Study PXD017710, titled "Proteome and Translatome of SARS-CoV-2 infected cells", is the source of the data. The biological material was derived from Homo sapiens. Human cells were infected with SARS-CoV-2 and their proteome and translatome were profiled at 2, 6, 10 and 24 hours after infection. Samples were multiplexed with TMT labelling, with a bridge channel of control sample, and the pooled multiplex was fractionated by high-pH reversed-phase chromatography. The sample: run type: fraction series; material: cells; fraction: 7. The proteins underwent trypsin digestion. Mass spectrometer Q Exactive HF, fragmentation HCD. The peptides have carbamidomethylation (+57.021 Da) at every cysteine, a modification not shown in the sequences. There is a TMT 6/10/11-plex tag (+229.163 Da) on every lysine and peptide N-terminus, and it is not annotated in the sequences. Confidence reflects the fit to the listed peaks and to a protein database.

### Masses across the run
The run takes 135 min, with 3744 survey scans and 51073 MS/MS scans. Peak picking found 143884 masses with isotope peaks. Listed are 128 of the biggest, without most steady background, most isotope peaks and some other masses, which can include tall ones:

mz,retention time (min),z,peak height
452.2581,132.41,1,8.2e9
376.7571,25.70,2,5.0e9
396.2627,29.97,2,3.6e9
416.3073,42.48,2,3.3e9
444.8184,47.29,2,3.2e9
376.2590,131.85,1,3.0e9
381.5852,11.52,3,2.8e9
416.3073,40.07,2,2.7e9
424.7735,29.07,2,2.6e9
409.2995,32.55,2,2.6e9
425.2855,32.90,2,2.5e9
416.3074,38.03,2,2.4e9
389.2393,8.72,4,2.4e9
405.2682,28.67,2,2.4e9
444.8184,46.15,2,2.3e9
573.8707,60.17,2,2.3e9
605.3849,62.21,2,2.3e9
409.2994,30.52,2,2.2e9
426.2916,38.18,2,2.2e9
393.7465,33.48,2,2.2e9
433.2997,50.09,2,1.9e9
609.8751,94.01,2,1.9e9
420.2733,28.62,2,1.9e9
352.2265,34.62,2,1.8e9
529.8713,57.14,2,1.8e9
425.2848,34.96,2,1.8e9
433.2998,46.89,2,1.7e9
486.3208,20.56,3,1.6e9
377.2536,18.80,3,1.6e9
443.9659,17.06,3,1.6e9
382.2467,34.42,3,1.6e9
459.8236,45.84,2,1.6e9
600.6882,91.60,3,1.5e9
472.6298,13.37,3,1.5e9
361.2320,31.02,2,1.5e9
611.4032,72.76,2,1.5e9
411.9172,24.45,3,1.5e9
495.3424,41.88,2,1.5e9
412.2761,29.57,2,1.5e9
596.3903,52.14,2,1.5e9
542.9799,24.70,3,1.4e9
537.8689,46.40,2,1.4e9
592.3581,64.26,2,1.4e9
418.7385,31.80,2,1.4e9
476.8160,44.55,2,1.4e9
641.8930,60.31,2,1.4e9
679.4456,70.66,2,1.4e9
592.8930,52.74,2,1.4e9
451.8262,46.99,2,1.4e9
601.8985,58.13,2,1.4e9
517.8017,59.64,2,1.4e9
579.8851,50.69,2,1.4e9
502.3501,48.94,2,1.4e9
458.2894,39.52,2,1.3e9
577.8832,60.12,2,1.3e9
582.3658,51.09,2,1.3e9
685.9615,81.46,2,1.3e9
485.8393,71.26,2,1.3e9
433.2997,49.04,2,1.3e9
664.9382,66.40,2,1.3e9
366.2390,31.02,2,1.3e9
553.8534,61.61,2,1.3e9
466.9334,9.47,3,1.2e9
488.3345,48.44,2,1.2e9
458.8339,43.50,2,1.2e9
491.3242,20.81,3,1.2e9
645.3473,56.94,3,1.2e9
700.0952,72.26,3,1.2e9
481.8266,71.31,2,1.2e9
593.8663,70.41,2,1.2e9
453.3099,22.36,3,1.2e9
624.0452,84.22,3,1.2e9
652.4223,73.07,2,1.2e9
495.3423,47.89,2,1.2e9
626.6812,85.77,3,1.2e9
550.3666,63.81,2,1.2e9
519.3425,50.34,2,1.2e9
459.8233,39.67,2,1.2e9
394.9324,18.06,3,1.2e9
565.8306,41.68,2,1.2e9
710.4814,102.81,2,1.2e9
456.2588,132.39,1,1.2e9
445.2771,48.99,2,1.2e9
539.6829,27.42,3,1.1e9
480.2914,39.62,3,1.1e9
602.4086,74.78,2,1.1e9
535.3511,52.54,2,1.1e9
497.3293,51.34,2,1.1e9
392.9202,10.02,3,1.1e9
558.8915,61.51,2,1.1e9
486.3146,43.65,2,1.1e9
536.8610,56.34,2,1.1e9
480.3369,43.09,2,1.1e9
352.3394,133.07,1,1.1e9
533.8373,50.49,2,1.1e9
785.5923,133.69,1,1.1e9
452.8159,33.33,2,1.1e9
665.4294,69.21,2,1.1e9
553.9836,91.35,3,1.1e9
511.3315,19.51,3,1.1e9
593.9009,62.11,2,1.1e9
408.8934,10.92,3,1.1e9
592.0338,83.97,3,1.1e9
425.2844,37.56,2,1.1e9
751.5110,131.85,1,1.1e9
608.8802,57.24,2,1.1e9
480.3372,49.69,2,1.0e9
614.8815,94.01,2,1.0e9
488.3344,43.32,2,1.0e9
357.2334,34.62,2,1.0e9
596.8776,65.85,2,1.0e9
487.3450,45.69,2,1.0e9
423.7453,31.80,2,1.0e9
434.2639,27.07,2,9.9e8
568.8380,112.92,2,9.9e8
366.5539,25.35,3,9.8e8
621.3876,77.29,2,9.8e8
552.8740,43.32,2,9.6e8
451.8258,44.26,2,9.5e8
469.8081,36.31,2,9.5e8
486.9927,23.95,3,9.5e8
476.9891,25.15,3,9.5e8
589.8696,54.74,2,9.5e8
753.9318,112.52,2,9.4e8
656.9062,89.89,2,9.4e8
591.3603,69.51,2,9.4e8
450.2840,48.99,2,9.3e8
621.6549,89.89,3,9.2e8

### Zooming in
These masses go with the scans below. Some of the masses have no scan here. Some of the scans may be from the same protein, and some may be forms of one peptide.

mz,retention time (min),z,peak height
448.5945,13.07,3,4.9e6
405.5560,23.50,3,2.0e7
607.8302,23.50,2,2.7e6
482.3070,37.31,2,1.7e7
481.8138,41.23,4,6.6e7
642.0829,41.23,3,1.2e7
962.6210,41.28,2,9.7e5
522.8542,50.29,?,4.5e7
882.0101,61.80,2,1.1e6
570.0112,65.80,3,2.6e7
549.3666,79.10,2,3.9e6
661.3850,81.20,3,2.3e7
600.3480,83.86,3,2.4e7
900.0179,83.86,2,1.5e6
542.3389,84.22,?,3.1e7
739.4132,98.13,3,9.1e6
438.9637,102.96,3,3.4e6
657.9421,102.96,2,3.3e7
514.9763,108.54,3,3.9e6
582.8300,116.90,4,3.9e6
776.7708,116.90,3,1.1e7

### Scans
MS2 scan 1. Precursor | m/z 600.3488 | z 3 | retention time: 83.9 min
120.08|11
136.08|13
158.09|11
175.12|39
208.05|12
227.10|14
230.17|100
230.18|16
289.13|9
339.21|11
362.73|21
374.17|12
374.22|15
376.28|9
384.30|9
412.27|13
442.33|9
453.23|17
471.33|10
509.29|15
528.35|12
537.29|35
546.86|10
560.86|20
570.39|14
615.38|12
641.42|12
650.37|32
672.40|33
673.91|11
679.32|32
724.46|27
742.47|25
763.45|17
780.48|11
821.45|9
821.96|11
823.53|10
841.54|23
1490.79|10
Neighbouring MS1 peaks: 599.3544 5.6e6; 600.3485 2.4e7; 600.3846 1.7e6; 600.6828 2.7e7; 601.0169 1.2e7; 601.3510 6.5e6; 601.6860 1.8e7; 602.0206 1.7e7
Ion assignments: 175.12 = y1, 453.23 = y3, 679.32 = y5, 374.22 = b2, 537.29 = b3, 650.37 = b4, 763.45 = b5, 560.86 = b6²⁺, 673.91 = b8²⁺, 158.09 = y1-NH3, 289.13 = y2-NH3, 509.29 = a3, 374.17 = internal PEF, 120.08 = Imm-F, 136.08 = Imm-Y, 230.17 = whole tag
Call: SGYLLKPEFMR, 99%

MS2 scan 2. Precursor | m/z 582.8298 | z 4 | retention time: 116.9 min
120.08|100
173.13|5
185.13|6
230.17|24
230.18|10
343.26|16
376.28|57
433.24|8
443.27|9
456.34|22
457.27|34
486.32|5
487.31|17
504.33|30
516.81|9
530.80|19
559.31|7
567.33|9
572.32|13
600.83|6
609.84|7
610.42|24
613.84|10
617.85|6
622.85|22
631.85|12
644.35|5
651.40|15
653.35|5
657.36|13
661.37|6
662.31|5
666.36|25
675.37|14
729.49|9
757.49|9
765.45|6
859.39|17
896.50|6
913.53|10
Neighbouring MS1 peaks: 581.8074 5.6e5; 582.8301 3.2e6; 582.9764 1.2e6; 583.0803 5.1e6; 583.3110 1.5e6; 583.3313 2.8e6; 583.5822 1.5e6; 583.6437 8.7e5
Ion assignments: 376.28 = y1, 504.33 = y2, 651.40 = y3, 765.45 = y4, 913.53 = b6, 457.27 = b6²⁺, 530.80 = b7²⁺, 631.85 = b9²⁺, 675.37 = b10²⁺, 486.32 = y2-H2O, 487.31 = y2-NH3, 896.50 = b6-NH3, 572.32 = b8-H2O²⁺, 622.85 = b9-H2O²⁺, 666.36 = b10-H2O²⁺, 120.08 = Imm-F, 230.17 = whole tag
Call: DRLVAEFTTSLTNFQK, 99%

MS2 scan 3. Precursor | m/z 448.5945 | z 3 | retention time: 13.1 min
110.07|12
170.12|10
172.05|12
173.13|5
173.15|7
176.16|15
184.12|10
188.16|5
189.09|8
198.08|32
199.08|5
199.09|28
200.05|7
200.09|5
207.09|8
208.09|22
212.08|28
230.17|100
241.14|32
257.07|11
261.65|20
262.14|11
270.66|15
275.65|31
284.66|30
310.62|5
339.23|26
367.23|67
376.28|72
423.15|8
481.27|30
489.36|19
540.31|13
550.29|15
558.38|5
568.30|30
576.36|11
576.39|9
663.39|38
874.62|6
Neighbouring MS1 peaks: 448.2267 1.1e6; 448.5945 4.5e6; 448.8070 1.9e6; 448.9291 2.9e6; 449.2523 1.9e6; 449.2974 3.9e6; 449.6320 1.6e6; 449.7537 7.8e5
Ion assignments: 376.28 = y1, 576.36 = y3, 663.39 = y4, 367.23 = b1, 184.12 = b1²⁺, 481.27 = b2, 241.14 = b2²⁺, 568.30 = b3, 284.66 = b3²⁺, 550.29 = b3-H2O, 275.65 = b3-H2O²⁺, 339.23 = a1, 540.31 = a3, 110.07 = Imm-H, 230.17 = whole tag
Call: HNSISEAK, 99%

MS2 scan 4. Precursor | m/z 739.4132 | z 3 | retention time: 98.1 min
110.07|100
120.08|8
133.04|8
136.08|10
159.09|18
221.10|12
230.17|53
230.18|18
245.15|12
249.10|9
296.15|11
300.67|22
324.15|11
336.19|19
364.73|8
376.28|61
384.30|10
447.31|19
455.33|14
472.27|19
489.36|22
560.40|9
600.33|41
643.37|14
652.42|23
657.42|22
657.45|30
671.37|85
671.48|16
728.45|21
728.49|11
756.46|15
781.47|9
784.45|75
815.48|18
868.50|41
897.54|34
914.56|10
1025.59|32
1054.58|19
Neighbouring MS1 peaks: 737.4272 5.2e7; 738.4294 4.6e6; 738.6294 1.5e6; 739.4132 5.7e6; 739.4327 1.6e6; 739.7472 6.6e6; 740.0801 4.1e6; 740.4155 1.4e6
Ion assignments: 376.28 = y1, 489.36 = y2, 652.42 = y3, 781.47 = y4, 868.50 = y5, 1054.58 = y6, 472.27 = b3, 600.33 = b4, 671.37 = b5, 784.45 = b6, 897.54 = b7, 1025.59 = b8, 643.37 = a5, 756.46 = a6, 296.15 = internal HW-CO, 324.15 = internal HW, 110.07 = Imm-H, 136.08 = Imm-Y, 159.09 = Imm-W, 230.17 = whole tag
Call: GGQQALLQHWSEYIK, 99%

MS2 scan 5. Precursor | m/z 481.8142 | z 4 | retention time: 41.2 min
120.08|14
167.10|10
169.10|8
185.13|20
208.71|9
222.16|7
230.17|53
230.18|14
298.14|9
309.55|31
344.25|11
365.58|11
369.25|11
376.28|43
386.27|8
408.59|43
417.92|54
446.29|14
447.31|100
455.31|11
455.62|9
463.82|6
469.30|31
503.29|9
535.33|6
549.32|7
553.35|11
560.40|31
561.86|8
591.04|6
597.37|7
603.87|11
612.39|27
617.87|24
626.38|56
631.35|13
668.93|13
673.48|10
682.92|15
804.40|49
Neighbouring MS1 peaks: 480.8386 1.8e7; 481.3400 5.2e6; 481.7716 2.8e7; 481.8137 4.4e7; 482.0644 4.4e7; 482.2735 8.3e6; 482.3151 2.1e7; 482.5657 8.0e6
Ion assignments: 376.28 = y1, 447.31 = y2, 560.40 = y3, 673.48 = y4, 386.27 = b1, 597.37 = b3, 561.86 = b6²⁺, 626.38 = b7²⁺, 417.92 = b7³⁺, 682.92 = b8²⁺, 455.62 = b8³⁺, 469.30 = b4-NH3²⁺, 553.35 = b6-NH3²⁺, 617.87 = b7-NH3²⁺, 169.10 = internal PA, 185.13 = internal IA, 298.14 = internal PAE, 230.17 = whole tag
Call: RPNKPAELIAK, 99%

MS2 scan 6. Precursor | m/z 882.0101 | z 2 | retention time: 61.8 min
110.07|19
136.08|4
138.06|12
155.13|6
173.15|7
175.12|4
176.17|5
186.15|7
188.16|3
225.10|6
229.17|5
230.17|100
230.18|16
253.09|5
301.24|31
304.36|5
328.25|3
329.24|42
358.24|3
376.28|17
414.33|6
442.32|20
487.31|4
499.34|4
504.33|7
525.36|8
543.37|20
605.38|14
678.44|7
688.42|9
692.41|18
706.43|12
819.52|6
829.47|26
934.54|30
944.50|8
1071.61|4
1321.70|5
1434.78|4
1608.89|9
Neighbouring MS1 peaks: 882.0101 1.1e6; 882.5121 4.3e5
Ion assignments: 376.28 = y1, 504.33 = y2, 605.38 = y3, 692.41 = y4, 829.47 = y5, 944.50 = y6, 1321.70 = y9, 1434.78 = y10, 329.24 = b1, 442.32 = b2, 543.37 = b3, 706.43 = b4, 819.52 = b5, 934.54 = b6, 1071.61 = b7, 487.31 = y2-NH3, 525.36 = b3-H2O, 688.42 = b4-H2O, 301.24 = a1, 414.33 = a2, 678.44 = a4, 225.10 = internal HS, 253.09 = internal DH, 110.07 = Imm-H, 136.08 = Imm-Y, 230.17 = whole tag
Call: VITYLDHSTQK, 99%

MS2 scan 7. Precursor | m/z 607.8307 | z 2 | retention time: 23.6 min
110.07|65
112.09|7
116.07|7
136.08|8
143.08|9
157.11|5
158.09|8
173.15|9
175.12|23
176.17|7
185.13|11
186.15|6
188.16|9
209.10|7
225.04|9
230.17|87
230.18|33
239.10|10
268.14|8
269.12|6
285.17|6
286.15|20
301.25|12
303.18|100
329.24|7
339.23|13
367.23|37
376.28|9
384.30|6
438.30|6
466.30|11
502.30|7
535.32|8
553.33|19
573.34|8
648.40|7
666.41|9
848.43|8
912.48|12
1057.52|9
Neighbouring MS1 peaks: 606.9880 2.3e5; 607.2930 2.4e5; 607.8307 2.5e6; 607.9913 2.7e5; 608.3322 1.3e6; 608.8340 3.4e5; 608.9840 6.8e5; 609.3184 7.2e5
Ion assignments: 175.12 = y1, 303.18 = y2, 848.43 = y7, 367.23 = b1, 466.30 = b2, 553.33 = b3, 666.41 = b4, 912.48 = b6, 157.11 = y1-H2O, 158.09 = y1-NH3, 285.17 = y2-H2O, 286.15 = y2-NH3, 535.32 = b3-H2O, 648.40 = b4-H2O, 339.23 = a1, 438.30 = a2, 110.07 = Imm-H, 112.09 = Imm-R-NH3, 230.17 = whole tag
Call: HVSLMDQR, 99%

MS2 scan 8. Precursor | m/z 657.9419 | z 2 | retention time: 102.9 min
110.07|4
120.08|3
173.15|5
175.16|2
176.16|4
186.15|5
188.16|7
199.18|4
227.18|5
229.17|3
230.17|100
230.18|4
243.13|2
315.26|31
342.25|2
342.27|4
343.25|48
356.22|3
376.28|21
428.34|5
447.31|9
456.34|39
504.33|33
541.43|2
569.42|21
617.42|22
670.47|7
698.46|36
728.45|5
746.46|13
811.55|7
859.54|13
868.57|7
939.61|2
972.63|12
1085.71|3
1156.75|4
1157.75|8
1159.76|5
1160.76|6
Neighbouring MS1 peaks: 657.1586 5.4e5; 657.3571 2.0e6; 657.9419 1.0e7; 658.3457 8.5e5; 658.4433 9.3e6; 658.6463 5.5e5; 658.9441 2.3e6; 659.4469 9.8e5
Ion assignments: 376.28 = y1, 447.31 = y2, 504.33 = y3, 617.42 = y4, 746.46 = y5, 859.54 = y6, 972.63 = y7, 343.25 = b1, 456.34 = b2, 569.42 = b3, 698.46 = b4, 811.55 = b5, 868.57 = b6, 939.61 = b7, 728.45 = y5-H2O, 315.26 = a1, 428.34 = a2, 541.43 = a3, 670.47 = a4, 199.18 = internal LL-CO, 227.18 = internal LL, 243.13 = internal LE, 356.22 = internal LLE, 230.17 = whole tag
Call: ILLEIGAK, 99%

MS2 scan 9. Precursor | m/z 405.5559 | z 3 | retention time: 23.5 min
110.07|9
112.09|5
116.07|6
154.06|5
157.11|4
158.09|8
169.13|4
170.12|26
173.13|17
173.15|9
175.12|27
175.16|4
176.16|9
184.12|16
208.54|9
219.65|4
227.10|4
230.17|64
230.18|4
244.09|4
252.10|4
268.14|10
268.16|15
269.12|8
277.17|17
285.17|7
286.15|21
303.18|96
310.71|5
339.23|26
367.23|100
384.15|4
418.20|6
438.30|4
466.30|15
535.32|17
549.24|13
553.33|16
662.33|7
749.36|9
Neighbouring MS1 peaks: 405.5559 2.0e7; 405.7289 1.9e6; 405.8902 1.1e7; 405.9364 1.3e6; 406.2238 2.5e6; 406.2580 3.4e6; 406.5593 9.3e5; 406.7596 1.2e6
The same neutral mass as scan 7, in a different charge state and at about the same time. Shared peaks include scan 7's b1, b2, b3, y1 and y2.
Ion assignments: 175.12 = y1, 303.18 = y2, 418.20 = y3, 549.24 = y4, 662.33 = y5, 749.36 = y6, 367.23 = b1, 184.12 = b1²⁺, 466.30 = b2, 553.33 = b3, 277.17 = b3²⁺, 157.11 = y1-H2O, 158.09 = y1-NH3, 285.17 = y2-H2O, 286.15 = y2-NH3, 535.32 = b3-H2O, 268.16 = b3-H2O²⁺, 339.23 = a1, 438.30 = a2, 244.09 = internal DQ, 110.07 = Imm-H, 112.09 = Imm-R-NH3, 230.17 = whole tag
Call: HVSLMDQR, 99%

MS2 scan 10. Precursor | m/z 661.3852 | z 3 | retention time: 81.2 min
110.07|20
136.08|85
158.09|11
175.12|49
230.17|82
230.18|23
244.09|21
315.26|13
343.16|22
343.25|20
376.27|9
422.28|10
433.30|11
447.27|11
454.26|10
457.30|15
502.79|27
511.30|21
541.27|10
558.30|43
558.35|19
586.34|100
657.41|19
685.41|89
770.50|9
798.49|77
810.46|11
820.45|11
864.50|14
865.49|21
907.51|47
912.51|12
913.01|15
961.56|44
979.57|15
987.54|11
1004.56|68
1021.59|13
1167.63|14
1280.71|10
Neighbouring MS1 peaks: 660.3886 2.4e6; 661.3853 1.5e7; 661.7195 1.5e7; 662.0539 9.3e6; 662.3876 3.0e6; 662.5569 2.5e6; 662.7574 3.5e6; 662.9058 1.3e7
Ion assignments: 175.12 = y1, 558.30 = y5, 1021.59 = y9, 511.30 = y9²⁺, 820.45 = y14²⁺, 343.25 = b1, 457.30 = b2, 586.34 = b3, 685.41 = b4, 798.49 = b5, 961.56 = b6, 158.09 = y1-NH3, 541.27 = y5-NH3, 810.46 = y7-NH3, 907.51 = y8-NH3, 454.26 = y8-NH3²⁺, 1004.56 = y9-NH3, 502.79 = y9-NH3²⁺, 1167.63 = y10-NH3, 1280.71 = y11-NH3, 315.26 = a1, 558.35 = a3, 657.41 = a4, 770.50 = a5, 244.09 = internal NE, 343.16 = internal NEV, 136.08 = Imm-Y, 230.17 = whole tag
Call: LNEVLYPPLRPSQAR, 99%

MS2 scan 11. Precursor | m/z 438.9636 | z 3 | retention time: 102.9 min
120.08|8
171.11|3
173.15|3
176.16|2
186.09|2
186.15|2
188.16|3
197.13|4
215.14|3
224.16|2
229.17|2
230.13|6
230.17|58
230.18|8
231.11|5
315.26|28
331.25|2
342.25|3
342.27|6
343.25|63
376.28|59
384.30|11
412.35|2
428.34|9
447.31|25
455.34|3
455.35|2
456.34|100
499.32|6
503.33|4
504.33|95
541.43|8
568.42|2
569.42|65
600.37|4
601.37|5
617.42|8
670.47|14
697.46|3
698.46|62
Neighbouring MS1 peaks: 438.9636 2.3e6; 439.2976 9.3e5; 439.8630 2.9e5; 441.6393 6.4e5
Same neutral mass as scan 8, in a different charge state and at about the same time. Recurring here: scan 8's b1, b2, b3, b4, y1, y2, y3 and y4.
Ion assignments: 376.28 = y1, 447.31 = y2, 224.16 = y2²⁺, 504.33 = y3, 617.42 = y4, 343.25 = b1, 456.34 = b2, 569.42 = b3, 698.46 = b4, 315.26 = a1, 428.34 = a2, 541.43 = a3, 670.47 = a4, 171.11 = internal IG, 230.17 = whole tag
Call: ILLEIGAK, 99%

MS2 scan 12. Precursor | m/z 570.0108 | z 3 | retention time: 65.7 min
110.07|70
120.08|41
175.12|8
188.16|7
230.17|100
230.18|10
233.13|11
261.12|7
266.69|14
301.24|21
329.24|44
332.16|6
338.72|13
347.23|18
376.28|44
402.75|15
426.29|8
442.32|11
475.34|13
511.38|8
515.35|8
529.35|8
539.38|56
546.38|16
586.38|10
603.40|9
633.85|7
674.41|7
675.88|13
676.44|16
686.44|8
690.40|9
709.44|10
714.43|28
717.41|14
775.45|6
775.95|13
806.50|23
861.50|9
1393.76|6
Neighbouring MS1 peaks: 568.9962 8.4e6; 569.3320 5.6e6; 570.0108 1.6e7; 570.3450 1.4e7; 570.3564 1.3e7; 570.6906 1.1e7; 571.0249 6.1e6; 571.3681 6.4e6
Ion assignments: 376.28 = y1, 266.69 = y2²⁺, 633.85 = y9²⁺, 690.40 = y10²⁺, 329.24 = b1, 442.32 = b2, 529.35 = b3, 586.38 = b4, 714.43 = b5, 861.50 = b6, 515.35 = y2-NH3, 717.41 = y4-NH3, 301.24 = a1, 686.44 = a5, 120.08 = Imm-F, 230.17 = whole tag
Call: VISGQFLSDRK, 99%
Likely interfering peptide: VPLHQVPYAVK/3 at m/z 570.36, with 426.29 = b2, 475.34 = y2, 539.38 = b3, 546.38 = y3, 676.44 = b4, 709.44 = y4, 806.50 = y5

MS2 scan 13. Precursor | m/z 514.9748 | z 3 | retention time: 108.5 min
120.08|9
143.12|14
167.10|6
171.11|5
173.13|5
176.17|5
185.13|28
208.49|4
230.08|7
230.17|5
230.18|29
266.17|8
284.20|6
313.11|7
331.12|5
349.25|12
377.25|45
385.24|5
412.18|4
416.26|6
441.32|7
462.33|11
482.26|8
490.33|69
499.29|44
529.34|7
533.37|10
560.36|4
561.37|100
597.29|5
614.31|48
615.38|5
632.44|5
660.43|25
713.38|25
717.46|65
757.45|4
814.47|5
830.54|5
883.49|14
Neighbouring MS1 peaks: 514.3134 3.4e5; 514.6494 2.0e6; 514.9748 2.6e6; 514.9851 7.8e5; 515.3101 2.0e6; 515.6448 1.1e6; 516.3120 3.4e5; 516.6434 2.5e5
Ion assignments: no assignments
Call: unknown

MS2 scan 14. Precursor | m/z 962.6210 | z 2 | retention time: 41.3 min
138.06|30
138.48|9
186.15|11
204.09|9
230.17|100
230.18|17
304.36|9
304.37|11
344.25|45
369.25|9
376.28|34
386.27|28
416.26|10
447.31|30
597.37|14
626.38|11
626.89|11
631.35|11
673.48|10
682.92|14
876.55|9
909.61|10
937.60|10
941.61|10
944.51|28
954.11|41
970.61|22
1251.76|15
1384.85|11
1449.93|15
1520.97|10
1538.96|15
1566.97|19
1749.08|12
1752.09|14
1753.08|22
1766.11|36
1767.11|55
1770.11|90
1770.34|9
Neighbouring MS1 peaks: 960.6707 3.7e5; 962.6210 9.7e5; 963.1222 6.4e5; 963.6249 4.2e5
The same neutral mass as scan 5, in a different charge state and at about the same time. Recurring here: that scan's b1, b3, b7²⁺, b8²⁺, y1, y2 and y4.
Ion assignments: 376.28 = y1, 447.31 = y2, 673.48 = y4, 970.61 = y7, 1538.96 = y10, 386.27 = b1, 597.37 = b3, 1251.76 = b7, 626.38 = b7²⁺, 682.92 = b8²⁺, 1520.97 = y10-H2O, 937.60 = b4-NH3, 954.11 = prec-NH3²⁺, 230.17 = whole tag, 626.89 = b7²⁺ 13C
Call: RPNKPAELIAK, 99%

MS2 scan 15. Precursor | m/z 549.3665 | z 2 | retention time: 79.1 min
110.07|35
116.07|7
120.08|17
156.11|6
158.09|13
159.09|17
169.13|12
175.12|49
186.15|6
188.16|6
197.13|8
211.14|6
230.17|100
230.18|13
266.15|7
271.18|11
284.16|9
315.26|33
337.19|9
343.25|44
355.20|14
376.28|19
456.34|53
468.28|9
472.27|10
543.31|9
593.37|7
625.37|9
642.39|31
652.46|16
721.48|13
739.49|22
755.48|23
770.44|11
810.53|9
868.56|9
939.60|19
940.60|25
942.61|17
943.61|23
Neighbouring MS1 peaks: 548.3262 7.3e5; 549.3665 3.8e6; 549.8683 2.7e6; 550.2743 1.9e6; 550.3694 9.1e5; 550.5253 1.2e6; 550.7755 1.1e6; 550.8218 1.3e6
Ion assignments: 175.12 = y1, 642.39 = y6, 755.48 = y7, 343.25 = b1, 456.34 = b2, 652.46 = b4, 739.49 = b5, 810.53 = b6, 158.09 = y1-NH3, 271.18 = y2-NH3, 625.37 = y6-NH3, 721.48 = b5-H2O, 315.26 = a1, 169.13 = internal PV-CO, 197.13 = internal PV, 211.14 = internal LP, 266.15 = internal PVS-H2O, 284.16 = internal PVS, 355.20 = internal PVSA, 468.28 = internal PVSAI, 230.17 = whole tag
Call: ILPVSAIR, 99%

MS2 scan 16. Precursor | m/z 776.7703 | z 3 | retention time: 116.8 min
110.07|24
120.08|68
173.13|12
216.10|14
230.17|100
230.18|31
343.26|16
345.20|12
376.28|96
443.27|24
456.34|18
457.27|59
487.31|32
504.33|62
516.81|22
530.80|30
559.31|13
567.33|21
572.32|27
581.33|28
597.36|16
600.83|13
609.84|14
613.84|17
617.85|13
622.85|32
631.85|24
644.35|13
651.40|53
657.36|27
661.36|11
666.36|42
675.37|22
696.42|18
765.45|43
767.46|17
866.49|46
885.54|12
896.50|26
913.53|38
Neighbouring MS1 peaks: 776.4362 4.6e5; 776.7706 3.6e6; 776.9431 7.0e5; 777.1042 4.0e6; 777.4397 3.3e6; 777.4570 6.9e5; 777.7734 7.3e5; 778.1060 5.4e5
The same neutral mass as scan 2, in a different charge state and at about the same time. The peaks in common include scan 2's b6²⁺, b7²⁺, b9²⁺, b10²⁺, y1, y2, y3 and y4.
Ion assignments: 376.28 = y1, 504.33 = y2, 651.40 = y3, 765.45 = y4, 866.49 = y5, 345.20 = b1, 913.53 = b6, 457.27 = b6²⁺, 530.80 = b7²⁺, 581.33 = b8²⁺, 631.85 = b9²⁺, 675.37 = b10²⁺, 487.31 = y2-NH3, 597.36 = b3-NH3, 696.42 = b4-NH3, 767.46 = b5-NH3, 896.50 = b6-NH3, 572.32 = b8-H2O²⁺, 622.85 = b9-H2O²⁺, 666.36 = b10-H2O²⁺, 885.54 = a6, 216.10 = internal TN, 120.08 = Imm-F, 230.17 = whole tag
Call: DRLVAEFTTSLTNFQK, 99%

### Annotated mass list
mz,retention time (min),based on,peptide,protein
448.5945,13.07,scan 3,HNSISEAK,PLCB3
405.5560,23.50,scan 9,HVSLMDQR,PLCB3
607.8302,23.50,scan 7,HVSLMDQR,PLCB3
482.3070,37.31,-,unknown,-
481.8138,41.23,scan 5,RPNKPAELIAK,CUL4A (or a close relative)
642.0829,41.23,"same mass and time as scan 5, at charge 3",RPNKPAELIAK,CUL4A (or a close relative)
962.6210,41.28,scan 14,RPNKPAELIAK,CUL4A (or a close relative)
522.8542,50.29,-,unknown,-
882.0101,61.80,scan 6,VITYLDHSTQK,CUL4A
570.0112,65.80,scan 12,VISGQFLSDRK,PLCB3
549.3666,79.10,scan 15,ILPVSAIR,PLCB3
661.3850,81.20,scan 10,LNEVLYPPLRPSQAR,PLCB3
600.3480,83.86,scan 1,SGYLLKPEFMR,PLCB3
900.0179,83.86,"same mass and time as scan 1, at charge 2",SGYLLKPEFMR,PLCB3
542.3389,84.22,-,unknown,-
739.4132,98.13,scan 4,GGQQALLQHWSEYIK,CUL4A
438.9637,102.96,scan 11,ILLEIGAK,PLCB3
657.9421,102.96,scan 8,ILLEIGAK,PLCB3
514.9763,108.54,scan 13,unknown,-
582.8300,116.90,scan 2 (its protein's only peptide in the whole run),DRLVAEFTTSLTNFQK,STX7 (rests on one peptide)
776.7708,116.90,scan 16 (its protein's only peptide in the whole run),DRLVAEFTTSLTNFQK,STX7 (rests on one peptide)

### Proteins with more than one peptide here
- Scans 1, 3, 7, 8, 9, 10, 11, 12 and 15: 7 peptides of 1-phosphatidylinositol 4,5-bisphosphate phosphodiesterase beta-3 (PLCB3, Q01970). These scans cover residues 229-236, 259-273, 696-706, 732-742, 810-817, 865-872 and 1103-1110 of its 1234 residues.
- Scans 4, 5, 6 and 14: 3 peptides of Cullin-4A (CUL4A, Q13619). These scans cover residues 274-284, 331-345 and 401-411 of its 759 residues. 1 of the peptides could also come from a close relative.